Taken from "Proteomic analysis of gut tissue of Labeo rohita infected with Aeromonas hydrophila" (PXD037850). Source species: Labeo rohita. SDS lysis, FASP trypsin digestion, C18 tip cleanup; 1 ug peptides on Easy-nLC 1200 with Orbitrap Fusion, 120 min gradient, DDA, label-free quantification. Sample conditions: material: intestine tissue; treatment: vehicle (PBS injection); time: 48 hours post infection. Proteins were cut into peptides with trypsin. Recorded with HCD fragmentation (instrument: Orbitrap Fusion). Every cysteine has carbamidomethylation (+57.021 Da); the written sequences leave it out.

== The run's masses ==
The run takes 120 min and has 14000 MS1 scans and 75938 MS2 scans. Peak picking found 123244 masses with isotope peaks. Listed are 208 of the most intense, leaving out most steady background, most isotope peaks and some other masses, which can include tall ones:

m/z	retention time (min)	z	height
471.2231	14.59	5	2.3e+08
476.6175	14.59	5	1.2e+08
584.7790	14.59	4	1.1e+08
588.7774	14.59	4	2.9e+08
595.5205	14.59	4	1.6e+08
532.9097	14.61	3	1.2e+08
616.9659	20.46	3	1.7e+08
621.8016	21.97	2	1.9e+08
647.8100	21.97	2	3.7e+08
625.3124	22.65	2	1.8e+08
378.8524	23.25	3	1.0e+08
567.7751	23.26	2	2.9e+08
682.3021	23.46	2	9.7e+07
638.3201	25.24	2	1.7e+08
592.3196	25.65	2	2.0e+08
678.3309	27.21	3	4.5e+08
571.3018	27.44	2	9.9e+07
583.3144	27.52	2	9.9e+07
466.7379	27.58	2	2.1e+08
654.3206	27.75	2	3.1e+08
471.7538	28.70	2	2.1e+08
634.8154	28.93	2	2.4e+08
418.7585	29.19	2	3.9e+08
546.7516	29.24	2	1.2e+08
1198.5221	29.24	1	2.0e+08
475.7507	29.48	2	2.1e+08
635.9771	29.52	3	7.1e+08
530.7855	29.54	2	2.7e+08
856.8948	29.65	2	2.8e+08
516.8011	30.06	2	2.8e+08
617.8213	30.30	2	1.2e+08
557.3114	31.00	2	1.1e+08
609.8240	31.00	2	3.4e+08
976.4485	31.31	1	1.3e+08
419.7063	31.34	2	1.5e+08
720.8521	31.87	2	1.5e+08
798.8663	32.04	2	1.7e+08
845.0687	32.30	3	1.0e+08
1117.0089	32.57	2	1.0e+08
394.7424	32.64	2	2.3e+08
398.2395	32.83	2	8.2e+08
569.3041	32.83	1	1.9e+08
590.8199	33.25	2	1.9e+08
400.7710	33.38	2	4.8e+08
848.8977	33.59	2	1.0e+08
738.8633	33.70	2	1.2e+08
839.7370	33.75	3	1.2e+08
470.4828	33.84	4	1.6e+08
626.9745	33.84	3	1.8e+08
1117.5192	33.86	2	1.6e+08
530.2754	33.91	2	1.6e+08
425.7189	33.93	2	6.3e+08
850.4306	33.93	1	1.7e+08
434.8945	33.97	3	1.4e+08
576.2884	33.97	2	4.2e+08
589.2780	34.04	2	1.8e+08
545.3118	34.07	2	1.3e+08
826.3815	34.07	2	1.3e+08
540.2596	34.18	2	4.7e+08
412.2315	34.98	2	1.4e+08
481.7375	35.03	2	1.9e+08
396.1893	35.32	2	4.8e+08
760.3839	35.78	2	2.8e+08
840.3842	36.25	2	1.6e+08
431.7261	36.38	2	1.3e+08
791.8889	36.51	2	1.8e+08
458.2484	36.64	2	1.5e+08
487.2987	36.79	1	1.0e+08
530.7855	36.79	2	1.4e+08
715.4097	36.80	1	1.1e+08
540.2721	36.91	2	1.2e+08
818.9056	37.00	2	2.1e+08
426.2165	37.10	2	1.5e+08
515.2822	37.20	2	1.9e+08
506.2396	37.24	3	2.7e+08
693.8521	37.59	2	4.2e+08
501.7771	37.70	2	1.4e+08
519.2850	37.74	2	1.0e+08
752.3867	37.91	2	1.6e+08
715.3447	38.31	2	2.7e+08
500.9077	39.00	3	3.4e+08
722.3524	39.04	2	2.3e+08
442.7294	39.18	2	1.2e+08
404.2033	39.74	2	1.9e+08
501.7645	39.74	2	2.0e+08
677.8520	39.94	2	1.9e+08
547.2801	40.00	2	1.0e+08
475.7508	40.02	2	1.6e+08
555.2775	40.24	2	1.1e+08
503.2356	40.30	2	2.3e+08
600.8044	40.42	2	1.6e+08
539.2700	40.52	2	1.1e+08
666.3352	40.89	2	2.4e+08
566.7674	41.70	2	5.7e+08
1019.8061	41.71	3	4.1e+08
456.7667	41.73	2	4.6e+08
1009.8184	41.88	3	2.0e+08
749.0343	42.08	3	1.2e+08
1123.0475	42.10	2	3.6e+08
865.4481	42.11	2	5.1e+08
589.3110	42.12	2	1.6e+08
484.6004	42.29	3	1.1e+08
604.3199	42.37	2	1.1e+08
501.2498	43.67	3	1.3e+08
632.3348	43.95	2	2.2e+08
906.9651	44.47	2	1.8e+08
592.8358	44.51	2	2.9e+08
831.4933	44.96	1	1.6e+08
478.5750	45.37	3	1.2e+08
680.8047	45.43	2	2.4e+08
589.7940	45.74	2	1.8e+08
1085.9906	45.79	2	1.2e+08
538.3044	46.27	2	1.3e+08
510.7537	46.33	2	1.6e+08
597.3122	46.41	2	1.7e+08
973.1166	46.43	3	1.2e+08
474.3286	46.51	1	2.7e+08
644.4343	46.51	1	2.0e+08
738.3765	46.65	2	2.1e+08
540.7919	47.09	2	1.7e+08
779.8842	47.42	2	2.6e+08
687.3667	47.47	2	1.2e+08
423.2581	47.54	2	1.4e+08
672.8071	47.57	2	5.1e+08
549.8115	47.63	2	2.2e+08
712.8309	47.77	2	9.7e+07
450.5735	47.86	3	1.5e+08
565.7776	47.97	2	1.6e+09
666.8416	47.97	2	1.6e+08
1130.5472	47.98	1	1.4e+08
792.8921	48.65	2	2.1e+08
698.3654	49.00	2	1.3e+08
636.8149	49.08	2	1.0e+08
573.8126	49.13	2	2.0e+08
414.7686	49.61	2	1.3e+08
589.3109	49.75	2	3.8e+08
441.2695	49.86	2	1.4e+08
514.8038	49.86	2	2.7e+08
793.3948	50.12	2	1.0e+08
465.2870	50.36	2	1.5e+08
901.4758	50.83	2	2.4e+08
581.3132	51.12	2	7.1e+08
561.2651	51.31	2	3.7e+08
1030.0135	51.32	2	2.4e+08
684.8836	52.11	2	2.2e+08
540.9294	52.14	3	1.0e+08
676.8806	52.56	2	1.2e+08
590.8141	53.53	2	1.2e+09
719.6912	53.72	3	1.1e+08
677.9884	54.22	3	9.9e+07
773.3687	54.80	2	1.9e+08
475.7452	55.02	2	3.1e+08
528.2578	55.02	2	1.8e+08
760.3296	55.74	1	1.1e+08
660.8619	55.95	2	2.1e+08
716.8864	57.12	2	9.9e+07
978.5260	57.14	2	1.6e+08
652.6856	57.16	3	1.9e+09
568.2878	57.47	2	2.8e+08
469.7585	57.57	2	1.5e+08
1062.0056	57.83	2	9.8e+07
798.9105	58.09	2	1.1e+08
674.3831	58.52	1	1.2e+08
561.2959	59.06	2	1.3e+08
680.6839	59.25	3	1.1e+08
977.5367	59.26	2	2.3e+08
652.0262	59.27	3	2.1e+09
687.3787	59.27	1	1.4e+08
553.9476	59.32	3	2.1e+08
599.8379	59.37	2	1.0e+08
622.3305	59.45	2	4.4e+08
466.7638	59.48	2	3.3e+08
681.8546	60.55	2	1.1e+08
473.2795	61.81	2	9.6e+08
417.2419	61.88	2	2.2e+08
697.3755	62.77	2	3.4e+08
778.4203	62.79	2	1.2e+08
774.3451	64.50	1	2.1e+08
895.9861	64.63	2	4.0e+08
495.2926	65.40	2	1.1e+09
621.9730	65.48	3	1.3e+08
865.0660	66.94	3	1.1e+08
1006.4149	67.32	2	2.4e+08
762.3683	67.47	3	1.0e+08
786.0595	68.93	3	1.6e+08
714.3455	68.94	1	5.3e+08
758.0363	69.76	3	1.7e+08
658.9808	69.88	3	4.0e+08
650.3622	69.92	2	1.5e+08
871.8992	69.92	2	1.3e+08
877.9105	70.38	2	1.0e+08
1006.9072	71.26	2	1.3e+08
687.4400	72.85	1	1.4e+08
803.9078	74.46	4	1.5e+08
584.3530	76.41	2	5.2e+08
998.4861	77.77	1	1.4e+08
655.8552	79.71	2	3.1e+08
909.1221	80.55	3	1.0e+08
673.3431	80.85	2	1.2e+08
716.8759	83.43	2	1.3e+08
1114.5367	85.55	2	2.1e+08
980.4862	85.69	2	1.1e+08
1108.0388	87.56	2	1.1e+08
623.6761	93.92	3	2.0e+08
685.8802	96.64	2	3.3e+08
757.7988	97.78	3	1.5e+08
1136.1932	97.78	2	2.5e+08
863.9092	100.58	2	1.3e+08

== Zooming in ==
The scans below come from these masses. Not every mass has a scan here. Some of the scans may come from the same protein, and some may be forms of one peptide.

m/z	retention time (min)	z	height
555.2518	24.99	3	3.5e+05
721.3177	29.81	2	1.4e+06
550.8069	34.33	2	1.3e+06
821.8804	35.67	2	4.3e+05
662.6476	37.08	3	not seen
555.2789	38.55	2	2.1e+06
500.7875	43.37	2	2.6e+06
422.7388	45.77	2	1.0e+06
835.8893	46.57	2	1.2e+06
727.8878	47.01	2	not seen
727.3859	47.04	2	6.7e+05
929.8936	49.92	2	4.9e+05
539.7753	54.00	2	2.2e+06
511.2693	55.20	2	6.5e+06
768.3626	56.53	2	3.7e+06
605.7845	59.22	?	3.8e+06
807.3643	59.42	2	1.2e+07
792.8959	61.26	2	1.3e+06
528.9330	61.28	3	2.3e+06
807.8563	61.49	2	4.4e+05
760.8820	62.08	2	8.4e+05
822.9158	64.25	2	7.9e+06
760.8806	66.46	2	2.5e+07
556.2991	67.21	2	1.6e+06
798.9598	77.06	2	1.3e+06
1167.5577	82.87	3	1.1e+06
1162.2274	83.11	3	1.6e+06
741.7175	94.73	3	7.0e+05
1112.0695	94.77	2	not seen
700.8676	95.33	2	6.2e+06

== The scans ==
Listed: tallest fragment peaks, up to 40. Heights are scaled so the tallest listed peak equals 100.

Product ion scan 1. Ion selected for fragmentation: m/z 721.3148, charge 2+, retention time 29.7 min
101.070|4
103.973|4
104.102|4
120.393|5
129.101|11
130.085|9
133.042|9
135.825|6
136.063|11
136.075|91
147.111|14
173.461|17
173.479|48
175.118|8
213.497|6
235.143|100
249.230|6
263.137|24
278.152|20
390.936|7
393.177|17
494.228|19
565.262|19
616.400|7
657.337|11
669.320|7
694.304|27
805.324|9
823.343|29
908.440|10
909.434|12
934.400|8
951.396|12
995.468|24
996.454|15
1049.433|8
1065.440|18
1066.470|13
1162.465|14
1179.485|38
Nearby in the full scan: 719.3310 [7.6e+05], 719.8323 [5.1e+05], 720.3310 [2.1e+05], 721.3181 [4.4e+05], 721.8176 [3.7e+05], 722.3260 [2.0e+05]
Peak labels: 235.143: a2 | 136.075: Imm-Y | 1179.485: y10 | 823.343: y7 | 694.304: y6 | 263.137: b2 | 278.152: y2 | 565.262: y5 | 494.228: y4 | 1065.440: y9 | 393.177: y3 | 1162.465: y10-NH3 | 147.111: y1 | 951.396: y8 | 129.101: y1-H2O | 805.324: y7-H2O | 130.085: y1-NH3 | 1049.433: b9 | 101.070: Imm-Q
Ranking:
1. YVNNQEEATDMK, 99%

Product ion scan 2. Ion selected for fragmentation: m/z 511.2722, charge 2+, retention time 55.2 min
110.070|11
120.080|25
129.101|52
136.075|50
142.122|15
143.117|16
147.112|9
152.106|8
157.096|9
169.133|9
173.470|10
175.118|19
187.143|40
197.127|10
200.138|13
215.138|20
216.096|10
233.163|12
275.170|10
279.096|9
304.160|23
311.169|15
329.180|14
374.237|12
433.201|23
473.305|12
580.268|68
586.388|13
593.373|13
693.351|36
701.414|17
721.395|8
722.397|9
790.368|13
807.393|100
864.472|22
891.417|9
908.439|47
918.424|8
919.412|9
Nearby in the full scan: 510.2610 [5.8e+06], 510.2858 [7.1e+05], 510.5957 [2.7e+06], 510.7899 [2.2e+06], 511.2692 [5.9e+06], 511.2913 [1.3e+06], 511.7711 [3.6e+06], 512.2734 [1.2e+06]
Peak labels: 807.393: y6 | 580.268: y4 | 908.439: y7 | 187.143: a2 | 693.351: y5 | 120.080: Imm-F | 304.160: y2 | 433.201: y3 | 215.138: b2 | 175.118: y1 | 311.169: b3-H2O | 329.180: b3 | 790.368: y6-NH3 | 197.127: b2-H2O | 216.096: int(TN) | 891.417: y7-NH3
Ranking:
1. LTNLFEER, 99%
Probably mixed in: GVYDIVVQK, charge 2, m/z 510.79; its peaks: 147.112: y1 | 157.096: b2 | 275.170: y2 | 374.237: y3 | 473.305: y4 | 586.388: y5 | 701.414: y6 | 864.472: y7

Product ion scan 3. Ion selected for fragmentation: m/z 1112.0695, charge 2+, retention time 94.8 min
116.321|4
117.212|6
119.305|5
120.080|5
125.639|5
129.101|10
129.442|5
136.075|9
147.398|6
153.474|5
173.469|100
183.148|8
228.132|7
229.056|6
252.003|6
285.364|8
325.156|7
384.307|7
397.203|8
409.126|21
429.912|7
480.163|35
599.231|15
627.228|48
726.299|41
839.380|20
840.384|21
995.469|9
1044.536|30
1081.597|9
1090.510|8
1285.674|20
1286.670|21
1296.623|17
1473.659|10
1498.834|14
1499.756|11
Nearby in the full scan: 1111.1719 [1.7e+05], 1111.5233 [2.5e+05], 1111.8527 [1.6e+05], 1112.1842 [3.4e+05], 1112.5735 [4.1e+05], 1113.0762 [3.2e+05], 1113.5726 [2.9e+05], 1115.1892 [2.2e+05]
Peak labels: 627.228: b5 | 726.299: b6 | 480.163: b4 | 1044.536: y9 | 840.384: b7 13C | 409.126: b3 | 1286.670: y12 13C | 839.380: b7 | 1285.674: y12 | 599.231: a5 | 129.101: y1-H2O | 995.469: b9 | 228.132: int(VGA) | 120.080: Imm-F
Ranking:
1. CHQ(-nh3)AFVLVGAIPSSNNWIVK, 40%

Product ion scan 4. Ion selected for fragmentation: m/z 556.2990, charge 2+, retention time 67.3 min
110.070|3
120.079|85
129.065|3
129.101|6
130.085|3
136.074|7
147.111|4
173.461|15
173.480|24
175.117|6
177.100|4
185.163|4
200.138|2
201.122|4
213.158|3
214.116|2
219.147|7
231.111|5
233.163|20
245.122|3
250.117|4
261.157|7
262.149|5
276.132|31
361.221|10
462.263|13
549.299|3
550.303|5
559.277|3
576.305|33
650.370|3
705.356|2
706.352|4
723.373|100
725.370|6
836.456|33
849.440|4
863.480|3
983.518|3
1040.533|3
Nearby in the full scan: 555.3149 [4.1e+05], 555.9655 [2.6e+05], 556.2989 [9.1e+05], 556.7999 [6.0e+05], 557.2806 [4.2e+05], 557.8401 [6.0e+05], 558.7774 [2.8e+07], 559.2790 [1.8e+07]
Peak labels: 723.373: y6 | 120.079: Imm-F | 836.456: y7 | 576.305: y5 | 276.132: b3 | 233.163: int(FI-CO) | 462.263: y4 | 261.157: int(FI) | 175.117: y1 | 262.149: y2 | 706.352: y6-NH3 | 201.122: int(SI) | 983.518: y8 | 129.065: b2 | 559.277: y5-NH3 | 245.122: y2-NH3 | 705.356: y6-H2O
Ranking:
1. AGFIFNSISR, 99%

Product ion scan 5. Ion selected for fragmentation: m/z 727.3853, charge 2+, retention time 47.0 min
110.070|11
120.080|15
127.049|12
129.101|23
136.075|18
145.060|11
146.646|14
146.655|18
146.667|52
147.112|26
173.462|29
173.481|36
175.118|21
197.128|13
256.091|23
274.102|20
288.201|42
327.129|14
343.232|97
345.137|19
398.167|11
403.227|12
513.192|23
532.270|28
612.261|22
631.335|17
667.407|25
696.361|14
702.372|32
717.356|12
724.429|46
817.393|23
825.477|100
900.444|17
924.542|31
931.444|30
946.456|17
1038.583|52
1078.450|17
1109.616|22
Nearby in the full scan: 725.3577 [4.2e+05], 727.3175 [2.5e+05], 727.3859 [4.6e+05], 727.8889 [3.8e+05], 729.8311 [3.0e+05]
Peak labels: 825.477: y9 | 343.232: y3 | 1038.583: y11 | 724.429: y8 | 924.542: y10 | 147.112: y1 | 667.407: y7 | 513.192: b6-NH3 | 256.091: b3-H2O | 129.101: y1-H2O | 612.261: b7-NH3 | 1109.616: y12 | 274.102: b3 | 345.137: b4 | 327.129: b4-H2O | 197.128: int(PV) | 127.049: b2-H2O | 145.060: b2 | 398.167: b5-H2O
Ranking:
1. GSEAANVTGPGGIPVK, 99%
Probably mixed in: IDM(ox)M(ox)NDAVEDLR, charge 2, m/z 727.32; its peaks: 175.118: y1 | 288.201: y2 | 403.227: y3 | 532.270: y4 | 631.335: y5 | 702.372: y6 | 817.393: y7 | 931.444: y8

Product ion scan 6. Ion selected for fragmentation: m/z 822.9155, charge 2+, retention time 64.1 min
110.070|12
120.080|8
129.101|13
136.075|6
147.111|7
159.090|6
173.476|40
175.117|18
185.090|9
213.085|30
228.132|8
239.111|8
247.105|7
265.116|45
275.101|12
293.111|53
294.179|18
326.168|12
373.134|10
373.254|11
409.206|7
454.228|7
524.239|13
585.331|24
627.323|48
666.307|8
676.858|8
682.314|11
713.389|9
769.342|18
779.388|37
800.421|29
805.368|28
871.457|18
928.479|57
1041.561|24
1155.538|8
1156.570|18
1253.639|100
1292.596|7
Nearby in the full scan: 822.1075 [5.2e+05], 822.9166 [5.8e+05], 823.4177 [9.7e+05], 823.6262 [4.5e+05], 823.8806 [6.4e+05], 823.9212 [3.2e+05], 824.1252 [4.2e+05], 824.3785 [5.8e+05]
Peak labels: 1253.639: y12 | 928.479: y9 | 293.111: b2 | 627.323: y12++ | 265.116: a2 | 213.085: int(PD) | 800.421: y7 | 1041.561: y10 | 585.331: y5 | 175.117: y1 | 871.457: y8 | 326.168: int(PDL) | 275.101: b2-H2O | 373.254: y3 | 713.389: y6 | 185.090: int(PD-CO) | 676.858: y13++ | 454.228: int(PDLGA) | 136.075: Imm-Y
Ranking:
1. EYVPDLGASQPDVVR, 99%

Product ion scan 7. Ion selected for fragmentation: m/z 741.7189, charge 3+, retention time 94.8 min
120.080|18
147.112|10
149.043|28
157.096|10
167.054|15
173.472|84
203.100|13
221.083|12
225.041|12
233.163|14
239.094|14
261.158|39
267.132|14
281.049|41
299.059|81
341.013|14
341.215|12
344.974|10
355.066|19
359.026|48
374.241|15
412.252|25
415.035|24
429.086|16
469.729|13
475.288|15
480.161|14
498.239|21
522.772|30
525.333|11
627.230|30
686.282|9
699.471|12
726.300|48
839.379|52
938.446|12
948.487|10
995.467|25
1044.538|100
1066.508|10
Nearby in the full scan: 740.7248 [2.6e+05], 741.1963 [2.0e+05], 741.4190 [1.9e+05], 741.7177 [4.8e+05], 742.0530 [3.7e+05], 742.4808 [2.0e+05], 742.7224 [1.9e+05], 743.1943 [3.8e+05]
Peak labels: 1044.538: y9 | 839.379: b7 | 726.300: b6 | 627.230: b5 | 522.772: y9++ | 995.467: b9 | 498.239: b9++ | 120.080: Imm-F | 480.161: b4 | 469.729: b8++ | 341.215: int(LVGA) | 938.446: b8 | 1066.508: b10 | 147.112: y1 | 686.282: int(PSSNNW)
Ranking:
1. CHQ(-nh3)AFVLVGAIPSSNNWIVK, 40%

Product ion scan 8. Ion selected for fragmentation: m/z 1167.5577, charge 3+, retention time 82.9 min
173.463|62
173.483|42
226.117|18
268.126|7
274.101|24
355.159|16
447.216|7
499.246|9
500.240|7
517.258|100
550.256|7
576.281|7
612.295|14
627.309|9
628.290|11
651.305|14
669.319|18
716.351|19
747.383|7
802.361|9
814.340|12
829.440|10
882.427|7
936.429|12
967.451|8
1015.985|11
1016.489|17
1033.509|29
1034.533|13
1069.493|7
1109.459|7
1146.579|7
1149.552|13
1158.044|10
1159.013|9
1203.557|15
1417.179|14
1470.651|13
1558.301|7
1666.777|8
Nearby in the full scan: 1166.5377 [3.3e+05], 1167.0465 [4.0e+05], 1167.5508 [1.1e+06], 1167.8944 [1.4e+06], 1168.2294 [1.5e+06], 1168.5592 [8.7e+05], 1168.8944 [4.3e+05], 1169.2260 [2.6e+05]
Peak labels: 517.258: y4 | 1033.509: b12 | 274.101: b3 | 716.351: y6 | 669.319: b8 | 226.117: int(GPA) | 1016.489: y9-NH3 | 355.159: int(P(ox)GPS) | 1203.557: b14 | 612.295: b7 | 651.305: b8-H2O | 1149.552: y23++ | 1470.651: b17 | 936.429: b11 | 1015.985: y20++ | 628.290: y5-NH3 | 829.440: y7 | 627.309: y5-H2O | 499.246: y4-H2O | 967.451: y19++ | 1666.777: y16 | 268.126: int(GPP(ox)) | 500.240: y4-NH3 | 882.427: y17++
Ranking:
1. SGEIGPAGPP(ox)GPP(ox)GP(ox)PGPP(ox)GPSGGGFDIGFIAQP(ox)QEK, 20%
2. SGEIGPAGP(ox)PGPP(ox)GPP(ox)GPP(ox)GPSGGGFDIGFIAQP(ox)QEK, 20%

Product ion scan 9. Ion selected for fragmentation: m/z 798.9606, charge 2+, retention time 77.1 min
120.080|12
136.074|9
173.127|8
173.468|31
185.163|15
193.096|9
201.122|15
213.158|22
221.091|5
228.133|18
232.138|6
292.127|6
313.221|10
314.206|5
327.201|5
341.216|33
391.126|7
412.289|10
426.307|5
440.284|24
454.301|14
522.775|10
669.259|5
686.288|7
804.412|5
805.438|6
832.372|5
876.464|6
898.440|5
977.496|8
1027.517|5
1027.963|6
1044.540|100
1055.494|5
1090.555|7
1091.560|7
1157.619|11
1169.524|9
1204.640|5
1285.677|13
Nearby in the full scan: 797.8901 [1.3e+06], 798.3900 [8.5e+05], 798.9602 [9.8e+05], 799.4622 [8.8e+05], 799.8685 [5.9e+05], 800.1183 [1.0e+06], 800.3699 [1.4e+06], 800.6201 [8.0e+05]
Peak labels: 1044.540: y9 | 341.216: int(LVGA) | 440.284: b5 | 213.158: b2 | 228.133: int(VGA) | 185.163: a2 | 1285.677: y12 | 1157.619: y10 | 522.775: y9++ | 412.289: a5 | 686.288: int(PSSNNW) | 1027.517: y9-NH3
Ranking:
1. VLVGAIPSSNNWIVK, 85%

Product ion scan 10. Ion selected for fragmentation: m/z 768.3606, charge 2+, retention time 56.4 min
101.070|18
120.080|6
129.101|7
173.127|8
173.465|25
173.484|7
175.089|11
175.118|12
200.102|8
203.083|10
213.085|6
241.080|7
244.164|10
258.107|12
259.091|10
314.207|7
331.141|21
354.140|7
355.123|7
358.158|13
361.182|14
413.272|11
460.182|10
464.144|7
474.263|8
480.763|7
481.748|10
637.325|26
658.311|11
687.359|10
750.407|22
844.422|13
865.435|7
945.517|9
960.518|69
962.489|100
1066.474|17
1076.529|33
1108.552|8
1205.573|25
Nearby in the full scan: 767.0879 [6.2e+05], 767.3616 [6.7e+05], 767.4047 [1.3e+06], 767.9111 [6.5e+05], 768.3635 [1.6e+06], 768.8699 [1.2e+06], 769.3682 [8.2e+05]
Peak labels: 962.489: y8 | 1076.529: y9 | 637.325: y5 | 1205.573: y10 | 750.407: y6 | 331.141: b3 | 101.070: Imm-Q | 361.182: y3 | 258.107: int(QE) | 175.118: y1 | 175.089: a2 | 658.311: y11-H2O++ | 203.083: b2 | 481.748: y8++ | 460.182: b4 | 200.102: int(AQ) | 474.263: y4 | 865.435: y7 | 213.085: int(PD)
Ranking:
1. MAQENPDIYLGER, 99%

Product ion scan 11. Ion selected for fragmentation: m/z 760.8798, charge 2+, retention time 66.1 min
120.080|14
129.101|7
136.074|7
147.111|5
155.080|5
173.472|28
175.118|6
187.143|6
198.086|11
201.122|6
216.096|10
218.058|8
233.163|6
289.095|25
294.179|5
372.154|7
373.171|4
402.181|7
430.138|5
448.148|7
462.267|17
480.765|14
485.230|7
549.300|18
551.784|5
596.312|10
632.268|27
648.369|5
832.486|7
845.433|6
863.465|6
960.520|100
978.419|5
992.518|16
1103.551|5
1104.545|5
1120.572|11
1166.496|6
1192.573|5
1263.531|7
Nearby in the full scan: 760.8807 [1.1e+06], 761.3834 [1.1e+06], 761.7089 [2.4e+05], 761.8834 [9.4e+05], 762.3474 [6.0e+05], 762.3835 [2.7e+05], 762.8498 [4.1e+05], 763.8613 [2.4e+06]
Peak labels: 960.520: y10 | 480.765: y10++ | 596.312: y6 | 448.148: b5 | 863.465: y9 | 175.118: y1 | 1192.573: b13 | 430.138: b5-H2O
Ranking:
1. DGMSGLPGPIGPP(ox)GPR, 35%

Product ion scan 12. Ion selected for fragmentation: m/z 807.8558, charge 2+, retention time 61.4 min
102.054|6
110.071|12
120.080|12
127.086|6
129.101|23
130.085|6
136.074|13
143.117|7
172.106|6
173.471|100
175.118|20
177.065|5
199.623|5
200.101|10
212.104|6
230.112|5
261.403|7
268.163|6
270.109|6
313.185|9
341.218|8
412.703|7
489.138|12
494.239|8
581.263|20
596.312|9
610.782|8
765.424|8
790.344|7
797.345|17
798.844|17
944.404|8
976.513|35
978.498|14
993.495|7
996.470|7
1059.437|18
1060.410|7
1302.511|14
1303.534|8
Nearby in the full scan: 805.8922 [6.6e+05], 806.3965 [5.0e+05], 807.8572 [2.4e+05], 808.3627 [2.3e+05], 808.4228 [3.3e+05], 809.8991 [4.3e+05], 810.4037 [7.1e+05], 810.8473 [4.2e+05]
Peak labels: 581.263: y5 | 175.118: y1 | 1059.437: y9 | 797.345: y7 | 798.844: precursor-H2O++ | 1302.511: y11 | 120.080: Imm-F | 200.101: b2 | 313.185: b3 | 944.404: y8 | 494.239: y4 | 172.106: a2 | 102.054: Imm-E
Ranking:
1. QALNEDFTN(deam)SGFDR, 98%

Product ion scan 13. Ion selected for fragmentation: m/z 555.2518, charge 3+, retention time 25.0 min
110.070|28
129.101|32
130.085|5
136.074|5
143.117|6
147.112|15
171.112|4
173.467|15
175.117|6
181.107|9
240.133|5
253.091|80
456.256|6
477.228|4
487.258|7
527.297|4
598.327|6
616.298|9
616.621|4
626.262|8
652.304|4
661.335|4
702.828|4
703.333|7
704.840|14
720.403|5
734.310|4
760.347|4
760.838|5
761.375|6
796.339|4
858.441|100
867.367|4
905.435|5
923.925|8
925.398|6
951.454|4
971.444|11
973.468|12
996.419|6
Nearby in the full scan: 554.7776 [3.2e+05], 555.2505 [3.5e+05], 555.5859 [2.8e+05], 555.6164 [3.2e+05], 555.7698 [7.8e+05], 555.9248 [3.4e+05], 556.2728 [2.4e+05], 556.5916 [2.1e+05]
Peak labels: 129.101: y1-H2O | 110.070: Imm-H | 147.112: y1 | 703.333: y13++ 13C | 130.085: y1-NH3 | 951.454: y9 | 760.347: y14++ | 652.304: y12++ | 702.828: y13++
Ranking:
1. GSDTSQHSSDTSDLVK, 90%
Probably mixed in: HDPYAAPSPR, charge 2, m/z 555.77; its peaks: 175.117: y1 | 253.091: b2 | 456.256: y4 | 598.327: y6 | 858.441: y8 | 973.468: y9

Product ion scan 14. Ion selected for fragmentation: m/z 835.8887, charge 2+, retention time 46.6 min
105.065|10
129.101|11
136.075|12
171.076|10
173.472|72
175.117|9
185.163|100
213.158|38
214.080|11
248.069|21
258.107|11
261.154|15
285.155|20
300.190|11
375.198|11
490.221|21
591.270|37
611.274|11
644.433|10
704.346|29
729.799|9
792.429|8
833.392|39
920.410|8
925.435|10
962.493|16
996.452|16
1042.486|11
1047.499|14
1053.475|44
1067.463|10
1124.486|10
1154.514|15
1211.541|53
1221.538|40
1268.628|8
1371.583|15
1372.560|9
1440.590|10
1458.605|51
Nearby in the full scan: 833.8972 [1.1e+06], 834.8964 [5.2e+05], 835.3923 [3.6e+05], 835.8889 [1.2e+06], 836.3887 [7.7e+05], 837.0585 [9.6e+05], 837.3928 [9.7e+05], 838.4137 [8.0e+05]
Peak labels: 185.163: a2 | 1211.541: y11 | 1458.605: y13 | 1053.475: y9 | 833.392: y7 | 213.158: b2 | 591.270: y5 | 704.346: y6 | 248.069: int(SC) | 490.221: y4 | 996.452: y8 | 261.154: y2 | 1154.514: y10 | 1371.583: y12 | 136.075: Imm-Y | 375.198: y3 | 129.101: y1-H2O | 300.190: b3 | 1440.590: y13-H2O | 729.799: y13++
Ranking:
1. VISCGTGYELTDNNK, 99%

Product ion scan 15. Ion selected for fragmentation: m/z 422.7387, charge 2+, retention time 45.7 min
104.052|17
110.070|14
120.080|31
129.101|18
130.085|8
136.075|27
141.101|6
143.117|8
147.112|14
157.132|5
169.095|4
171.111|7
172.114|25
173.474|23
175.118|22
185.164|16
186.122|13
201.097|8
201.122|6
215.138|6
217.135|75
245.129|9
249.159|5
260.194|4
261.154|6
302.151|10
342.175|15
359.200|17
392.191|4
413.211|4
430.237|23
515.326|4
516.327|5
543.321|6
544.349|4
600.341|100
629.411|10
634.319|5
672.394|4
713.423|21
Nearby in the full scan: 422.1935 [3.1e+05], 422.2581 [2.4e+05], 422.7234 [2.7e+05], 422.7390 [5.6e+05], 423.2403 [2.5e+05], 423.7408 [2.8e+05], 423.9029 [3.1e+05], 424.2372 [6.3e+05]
Peak labels: 600.341: y6 | 217.135: a2 | 430.237: y4 | 175.118: y1 | 713.423: y7 | 359.200: y3 | 104.052: Imm-M | 342.175: y3-NH3 | 302.151: b3 | 245.129: b2 | 143.117: int(LG-CO) | 171.111: int(LG) | 543.321: y5 | 141.101: int(AP-CO) | 169.095: int(AP) | 413.211: y4-NH3
Ranking:
1. MLGLAPSR, 99%

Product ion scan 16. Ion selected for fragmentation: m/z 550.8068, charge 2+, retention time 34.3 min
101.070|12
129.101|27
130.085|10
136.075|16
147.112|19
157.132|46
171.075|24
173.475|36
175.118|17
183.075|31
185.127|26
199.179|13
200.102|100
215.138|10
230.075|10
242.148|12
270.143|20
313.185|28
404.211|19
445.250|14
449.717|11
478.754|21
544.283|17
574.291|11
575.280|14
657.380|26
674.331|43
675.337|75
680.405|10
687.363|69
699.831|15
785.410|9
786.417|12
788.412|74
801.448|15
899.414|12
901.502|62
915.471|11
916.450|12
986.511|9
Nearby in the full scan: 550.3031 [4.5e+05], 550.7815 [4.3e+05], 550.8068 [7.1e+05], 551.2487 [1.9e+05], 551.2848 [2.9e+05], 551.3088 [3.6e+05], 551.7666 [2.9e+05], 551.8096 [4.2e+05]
Peak labels: 200.102: b2 | 675.337: y6 | 901.502: y8 | 183.075: b2-NH3 | 313.185: b3 | 175.118: y1 | 445.250: y4 | 242.148: int(QI) | 101.070: Imm-Q | 574.291: y5 | 215.138: int(IT)
Ranking:
1. AQIITEAQAR, 99%

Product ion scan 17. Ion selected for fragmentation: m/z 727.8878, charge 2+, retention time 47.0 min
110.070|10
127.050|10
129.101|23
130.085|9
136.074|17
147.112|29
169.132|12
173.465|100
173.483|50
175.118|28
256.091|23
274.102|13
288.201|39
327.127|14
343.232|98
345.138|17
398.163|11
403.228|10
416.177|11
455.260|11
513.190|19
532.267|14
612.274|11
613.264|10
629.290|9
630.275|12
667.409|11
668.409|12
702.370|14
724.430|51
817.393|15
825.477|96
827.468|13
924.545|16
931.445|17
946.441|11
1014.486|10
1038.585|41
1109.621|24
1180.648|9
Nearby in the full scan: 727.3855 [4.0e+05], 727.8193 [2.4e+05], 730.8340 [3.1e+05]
Peak labels: 343.232: y3 | 825.477: y9 | 724.430: y8 | 1038.585: y11 | 147.112: y1 | 1109.621: y12 | 129.101: y1-H2O | 256.091: b3-H2O | 513.190: b6-NH3 | 345.138: b4 | 924.545: y10 | 327.127: b4-H2O | 274.102: b3 | 668.409: y7 13C | 416.177: b5 | 398.163: b5-H2O | 667.409: y7 | 127.050: b2-H2O | 130.085: y1-NH3 | 629.290: b7
Ranking:
1. GSEAANVTGPGGIPVK via the M+1 peak, 99%

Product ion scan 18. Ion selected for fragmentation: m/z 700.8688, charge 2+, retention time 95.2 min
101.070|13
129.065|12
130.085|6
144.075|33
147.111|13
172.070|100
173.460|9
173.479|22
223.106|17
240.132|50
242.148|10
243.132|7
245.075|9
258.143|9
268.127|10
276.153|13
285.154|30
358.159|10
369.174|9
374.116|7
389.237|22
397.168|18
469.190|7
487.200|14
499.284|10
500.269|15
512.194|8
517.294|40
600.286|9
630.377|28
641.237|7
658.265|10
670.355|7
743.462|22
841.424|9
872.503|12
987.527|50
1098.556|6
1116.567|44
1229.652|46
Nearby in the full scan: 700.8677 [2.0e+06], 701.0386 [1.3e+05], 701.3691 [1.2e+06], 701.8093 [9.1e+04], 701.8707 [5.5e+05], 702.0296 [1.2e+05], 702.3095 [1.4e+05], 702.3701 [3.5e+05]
Peak labels: no ion series assigned
Ranking: none found

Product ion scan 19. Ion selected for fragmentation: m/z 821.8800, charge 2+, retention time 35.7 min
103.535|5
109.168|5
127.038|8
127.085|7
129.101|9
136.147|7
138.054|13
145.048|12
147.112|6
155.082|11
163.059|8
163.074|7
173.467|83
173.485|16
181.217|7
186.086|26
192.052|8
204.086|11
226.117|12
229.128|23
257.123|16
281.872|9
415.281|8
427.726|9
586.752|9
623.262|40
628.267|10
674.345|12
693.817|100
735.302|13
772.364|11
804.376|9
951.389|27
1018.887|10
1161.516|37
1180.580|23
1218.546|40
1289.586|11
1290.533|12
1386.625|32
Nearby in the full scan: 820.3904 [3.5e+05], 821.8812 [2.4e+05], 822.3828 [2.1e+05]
Peak labels: 693.817: y14++ | 1218.546: y12 | 1161.516: y11 | 1386.625: y14 | 951.389: y9 | 186.086: b3 | 229.128: a4 | 257.123: b4 | 735.302: y7 | 226.117: int(GAP) | 674.345: b9-H2O | 1289.586: y13 | 155.082: int(GP) | 129.101: y1-H2O | 127.085: int(GP-CO) | 147.112: y1
Ranking:
1. AGGAPAGPISEGEGSEEK, 90%

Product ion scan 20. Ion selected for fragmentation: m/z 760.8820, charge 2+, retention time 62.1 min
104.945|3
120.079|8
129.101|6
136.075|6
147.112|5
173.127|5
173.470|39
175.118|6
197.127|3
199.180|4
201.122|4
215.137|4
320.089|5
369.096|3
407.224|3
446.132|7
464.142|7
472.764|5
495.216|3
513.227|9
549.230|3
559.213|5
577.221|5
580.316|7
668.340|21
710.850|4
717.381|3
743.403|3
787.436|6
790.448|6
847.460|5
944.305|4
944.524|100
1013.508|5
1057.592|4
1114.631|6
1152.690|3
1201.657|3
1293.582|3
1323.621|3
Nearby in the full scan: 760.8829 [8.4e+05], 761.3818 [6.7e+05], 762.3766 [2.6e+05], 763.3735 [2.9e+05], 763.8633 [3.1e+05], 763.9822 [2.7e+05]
Peak labels: 944.524: y10 | 513.227: b6-CH4SO | 464.142: b5 | 446.132: b5-H2O | 580.316: y6 | 1114.631: y12 | 790.448: y8 | 175.118: y1 | 559.213: b6-H2O | 320.089: b3 | 577.221: b6 | 472.764: y10++ | 847.460: y9 | 1057.592: y11 | 1201.657: y13 | 549.230: a6
Ranking:
1. DGM(ox)SGLPGPIGPPGPR, 90%

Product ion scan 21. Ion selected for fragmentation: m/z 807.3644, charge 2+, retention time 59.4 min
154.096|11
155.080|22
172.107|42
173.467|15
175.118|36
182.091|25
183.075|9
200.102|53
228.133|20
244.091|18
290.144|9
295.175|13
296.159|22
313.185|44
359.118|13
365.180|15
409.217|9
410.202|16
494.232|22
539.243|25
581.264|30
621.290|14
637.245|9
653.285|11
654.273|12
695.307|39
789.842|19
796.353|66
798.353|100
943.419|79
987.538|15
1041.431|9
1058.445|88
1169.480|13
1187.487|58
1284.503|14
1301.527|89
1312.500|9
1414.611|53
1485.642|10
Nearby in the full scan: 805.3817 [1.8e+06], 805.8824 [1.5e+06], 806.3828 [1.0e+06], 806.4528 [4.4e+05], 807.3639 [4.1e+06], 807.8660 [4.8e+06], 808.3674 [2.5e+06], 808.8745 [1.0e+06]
Relative to scan 12, this peptide measures about 0.98 Da lighter. Recurring here: scan 12's b2, b3, y1, y4 and y5. Moved by the same mass: scan 12's y7 to 796.353, y8 to 943.419, y9 to 1058.445, y11 to 1301.527.
Peak labels: 798.353: precursor-H2O++ | 1301.527: y11 | 1058.445: y9 | 943.419: y8 | 796.353: y7 | 1187.487: y10 | 200.102: b2 | 1414.611: y12 | 313.185: b3 | 172.107: a2 | 695.307: y6 | 175.118: y1 | 581.264: y5 | 182.091: b2-H2O | 539.243: b5-NH3 | 494.232: y4 | 296.159: b3-NH3 | 228.133: int(LN) | 244.091: int(NE) | 410.202: b4-NH3 | 1284.503: y11-NH3 | 359.118: int(NED) | 295.175: b3-H2O | 1169.480: y10-H2O | 654.273: b6-NH3 | 653.285: b6-H2O | 1485.642: y13 | 290.144: y2 | 409.217: b4-H2O | 183.075: b2-NH3
Ranking:
1. QALNEDFTNSGFDR, 99%

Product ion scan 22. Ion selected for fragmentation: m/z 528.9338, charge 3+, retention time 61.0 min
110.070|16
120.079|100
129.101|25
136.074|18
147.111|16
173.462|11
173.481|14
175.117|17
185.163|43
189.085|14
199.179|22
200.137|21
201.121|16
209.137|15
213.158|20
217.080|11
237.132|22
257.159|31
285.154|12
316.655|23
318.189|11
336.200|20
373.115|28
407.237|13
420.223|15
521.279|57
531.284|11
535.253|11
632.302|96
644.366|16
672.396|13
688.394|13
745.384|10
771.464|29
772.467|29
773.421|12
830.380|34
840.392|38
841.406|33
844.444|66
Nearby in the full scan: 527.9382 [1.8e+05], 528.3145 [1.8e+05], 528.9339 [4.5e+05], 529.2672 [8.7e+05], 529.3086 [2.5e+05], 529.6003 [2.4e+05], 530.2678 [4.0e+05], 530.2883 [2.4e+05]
Peak labels: 120.079: Imm-F | 632.302: y5 | 521.279: b5 | 840.392: b8 | 373.115: int(PDC) | 129.101: y1-H2O | 316.655: y5++ | 237.132: b2 | 336.200: b3 | 110.070: Imm-H | 147.111: y1 | 209.137: a2 | 420.223: y3 | 407.237: b4 | 285.154: int(VAN) | 535.253: y4 | 318.189: b3-H2O | 745.384: y6
Ranking:
1. HVVANFGDLPDCIK, 99%

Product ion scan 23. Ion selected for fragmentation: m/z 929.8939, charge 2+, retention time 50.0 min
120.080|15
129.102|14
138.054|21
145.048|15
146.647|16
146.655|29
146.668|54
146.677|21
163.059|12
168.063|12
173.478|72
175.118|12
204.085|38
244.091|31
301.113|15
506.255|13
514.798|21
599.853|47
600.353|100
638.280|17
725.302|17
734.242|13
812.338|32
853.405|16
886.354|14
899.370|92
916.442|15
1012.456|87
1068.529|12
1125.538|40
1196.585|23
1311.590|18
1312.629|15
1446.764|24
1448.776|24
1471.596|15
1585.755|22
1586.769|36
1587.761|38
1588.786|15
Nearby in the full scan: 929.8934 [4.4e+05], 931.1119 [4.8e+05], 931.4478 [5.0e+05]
Peak labels: 899.370: y8 | 1012.456: y9 | 1125.538: y10 | 812.338: y7 | 244.091: b2 | 1196.585: y11 | 1311.590: y12 | 638.280: y5 | 725.302: y6 | 301.113: b3 | 129.102: y1-H2O | 734.242: b7
Ranking:
1. DQGSCDALLSSSTCETK, 99%

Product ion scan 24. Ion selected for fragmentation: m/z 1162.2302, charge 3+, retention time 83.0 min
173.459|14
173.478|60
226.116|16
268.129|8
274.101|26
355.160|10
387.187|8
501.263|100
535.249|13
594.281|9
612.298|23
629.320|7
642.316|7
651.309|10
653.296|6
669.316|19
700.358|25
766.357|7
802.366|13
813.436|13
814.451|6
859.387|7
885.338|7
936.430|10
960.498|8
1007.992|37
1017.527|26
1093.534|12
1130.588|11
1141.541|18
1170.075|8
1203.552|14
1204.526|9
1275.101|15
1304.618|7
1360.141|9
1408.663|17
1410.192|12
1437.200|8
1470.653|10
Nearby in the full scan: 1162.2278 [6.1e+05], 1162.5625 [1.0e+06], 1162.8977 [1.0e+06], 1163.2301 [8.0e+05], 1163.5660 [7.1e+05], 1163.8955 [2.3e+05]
Peak labels: 501.263: y4 | 1007.992: y20++ | 274.101: b3 | 1017.527: y9 | 700.358: y6 | 612.298: b7 | 669.316: b8 | 1141.541: y23++ | 1408.663: y29++ | 226.116: int(QP) | 1275.101: y26++ | 1203.552: b14 | 535.249: int(PP(ox)GP(ox)PG) | 813.436: y7 | 1470.653: b17 | 355.160: int(PQE) | 936.430: b11 | 651.309: b8-H2O | 1360.141: y28++ | 594.281: b7-H2O | 387.187: b4 | 268.129: int(GPP(ox)) | 1437.200: y30++ | 1170.075: y24++ | 960.498: y8 | 629.320: y5 | 766.357: b9
Ranking:
1. SGEIGPAGPP(ox)GP(ox)PGPP(ox)GP(ox)PGPSGGGFDIGFIAQPQEK, 10%
2. SGEIGPAGPP(ox)GP(ox)PGP(ox)PGPP(ox)GPSGGGFDIGFIAQPQEK, 10%
3. SGEIGPAGPP(ox)GPP(ox)GP(ox)PGP(ox)PGPSGGGFDIGFIAQPQEK, 10%

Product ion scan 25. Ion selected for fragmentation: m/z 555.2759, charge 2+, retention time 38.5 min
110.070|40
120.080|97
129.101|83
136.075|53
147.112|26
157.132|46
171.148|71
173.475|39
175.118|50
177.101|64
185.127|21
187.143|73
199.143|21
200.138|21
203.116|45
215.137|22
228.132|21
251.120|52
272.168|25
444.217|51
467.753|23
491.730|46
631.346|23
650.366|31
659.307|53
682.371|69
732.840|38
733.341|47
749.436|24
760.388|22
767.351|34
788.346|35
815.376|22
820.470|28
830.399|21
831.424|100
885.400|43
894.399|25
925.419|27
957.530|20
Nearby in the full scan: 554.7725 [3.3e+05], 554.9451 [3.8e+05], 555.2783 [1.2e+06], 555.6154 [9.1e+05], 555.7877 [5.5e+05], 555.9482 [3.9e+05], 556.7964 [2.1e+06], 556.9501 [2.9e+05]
Peak labels: 831.424: y7 | 120.080: Imm-F | 251.120: a2 | 175.118: y1 | 631.346: y5 | 760.388: y6
Ranking:
1. FMAEVQTQR, 75%

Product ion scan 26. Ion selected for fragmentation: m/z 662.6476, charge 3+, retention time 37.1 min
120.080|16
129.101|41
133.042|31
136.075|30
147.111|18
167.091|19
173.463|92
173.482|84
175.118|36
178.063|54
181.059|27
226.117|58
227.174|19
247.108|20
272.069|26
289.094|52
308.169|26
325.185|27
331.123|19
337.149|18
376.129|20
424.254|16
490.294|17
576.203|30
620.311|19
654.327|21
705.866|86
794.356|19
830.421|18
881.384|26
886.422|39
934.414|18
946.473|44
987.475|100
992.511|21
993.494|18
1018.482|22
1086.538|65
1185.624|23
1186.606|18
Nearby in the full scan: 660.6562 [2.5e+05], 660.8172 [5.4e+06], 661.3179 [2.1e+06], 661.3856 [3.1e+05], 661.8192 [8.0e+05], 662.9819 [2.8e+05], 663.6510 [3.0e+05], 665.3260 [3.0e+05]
Peak labels: 987.475: y9 | 705.866: y13++ | 1086.538: y10 | 289.094: b2 | 886.422: y8 | 175.118: y1 | 133.042: a1 | 576.203: b5 | 325.185: int(PQV) | 272.069: b2-NH3 | 1185.624: y11 | 376.129: b3 | 490.294: y4 | 424.254: int(PQVV)
Ranking:
1. CQSAEPQVVTGSHDTTIR, 99%

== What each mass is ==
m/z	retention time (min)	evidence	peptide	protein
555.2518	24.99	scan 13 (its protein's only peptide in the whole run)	GSDTSQHSSDTSDLVK	RUN and FYVE domain-containing protein 1 (A0ABQ8M4E0) (rests on one peptide)
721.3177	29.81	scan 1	YVNNQEEATDMK	NADH dehydrogenase [ubiquinone] iron-sulfur protein 8, mitochondrial (A0ABQ8MZQ5)
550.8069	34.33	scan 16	AQIITEAQAR	Signal transducer and activator of transcription (A0A498L5V4)
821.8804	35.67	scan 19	AGGAPAGPISEGEGSEEK	Y-box-binding 2-A-like isoform X2 (A0A498M3Z6)
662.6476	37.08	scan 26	CQSAEPQVVTGSHDTTIR	Pleiotropic regulator 1 (A0A498LE94)
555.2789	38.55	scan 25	FMAEVQTQR (uncertain)	Signal transducer and activator of transcription (A0A498L5V4), if the peptide is right
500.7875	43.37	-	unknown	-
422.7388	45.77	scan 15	MLGLAPSR	Calcium load-activated calcium channel (A0ABQ8MFT9)
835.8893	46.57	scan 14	VISCGTGYELTDNNK	Fibulin-1 (A0ABQ8LD55)
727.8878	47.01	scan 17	GSEAANVTGPGGIPVK via the M+1 peak	Y-box-binding 2-A-like isoform X2 (A0A498M3Z6)
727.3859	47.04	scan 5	GSEAANVTGPGGIPVK	Y-box-binding 2-A-like isoform X2 (A0A498M3Z6)
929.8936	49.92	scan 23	DQGSCDALLSSSTCETK	Fibulin-1 (A0ABQ8LD55)
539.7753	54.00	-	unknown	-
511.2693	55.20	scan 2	LTNLFEER	Zinc finger neuro-d4 (A0A498M4Q4)
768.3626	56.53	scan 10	MAQENPDIYLGER	Zinc finger neuro-d4 (A0A498M4Q4)
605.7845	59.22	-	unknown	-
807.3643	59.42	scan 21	QALNEDFTNSGFDR	Zinc finger neuro-d4 (A0A498M4Q4)
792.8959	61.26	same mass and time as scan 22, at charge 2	HVVANFGDLPDCIK	Zinc finger neuro-d4 (A0A498M4Q4)
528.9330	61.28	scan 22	HVVANFGDLPDCIK	Zinc finger neuro-d4 (A0A498M4Q4)
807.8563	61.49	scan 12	QALNEDFTN(deam)SGFDR	Zinc finger neuro-d4 (A0A498M4Q4)
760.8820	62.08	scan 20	DGM(ox)SGLPGPIGPPGPR	Collagen alpha-1(I) chain (A0ABQ8MUG8)
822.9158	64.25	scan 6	EYVPDLGASQPDVVR	Zinc finger neuro-d4 (A0A498M4Q4)
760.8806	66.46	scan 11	DGMSGLPGPIGPP(ox)GPR (only a guess)	Collagen alpha-1(I) chain (A0ABQ8MUG8), if the peptide is right
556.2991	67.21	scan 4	AGFIFNSISR	Fibulin-1 (A0ABQ8LD55)
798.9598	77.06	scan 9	VLVGAIPSSNNWIVK	Zinc finger neuro-d4 (A0A498M4Q4)
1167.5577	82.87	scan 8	SGEIGPAGPP(ox)GPP(ox)GP(ox)PGPP(ox)GPSGGGFDIGFIAQP(ox)QEK (only a guess)	Collagen alpha-1(I) chain (A0ABQ8MUG8), if the peptide is right
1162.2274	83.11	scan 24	SGEIGPAGPP(ox)GP(ox)PGPP(ox)GP(ox)PGPSGGGFDIGFIAQPQEK (only a guess)	Collagen alpha-1(I) chain (A0ABQ8MUG8), if the peptide is right
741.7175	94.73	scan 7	CHQ(-nh3)AFVLVGAIPSSNNWIVK (only a guess)	Zinc finger neuro-d4 (A0A498M4Q4), if the peptide is right
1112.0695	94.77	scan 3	CHQ(-nh3)AFVLVGAIPSSNNWIVK (only a guess)	Zinc finger neuro-d4 (A0A498M4Q4), if the peptide is right
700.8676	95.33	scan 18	unknown	-

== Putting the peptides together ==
- Scans 2, 6, 9, 10, 12, 21 and 22: 6 peptides of Zinc finger neuro-d4 (ROHU_008613, A0A498M4Q4). These scans cover residues 378-391, 396-410, 472-498, 540-547 and 553-567 of its 638 residues. Scans 3 and 7 may belong here too.
- Scans 4, 14 and 23: 3 peptides of Fibulin-1 (H4Q32_018791, A0ABQ8LD55). These scans cover residues 157-173, 285-299 and 425-434 of its 728 residues.
- Scans 5, 17 and 19: 2 peptides of Y-box-binding 2-A-like isoform X2 (ROHU_008716, A0A498M3Z6). These scans cover residues 165-180 and 209-226 of its 374 residues.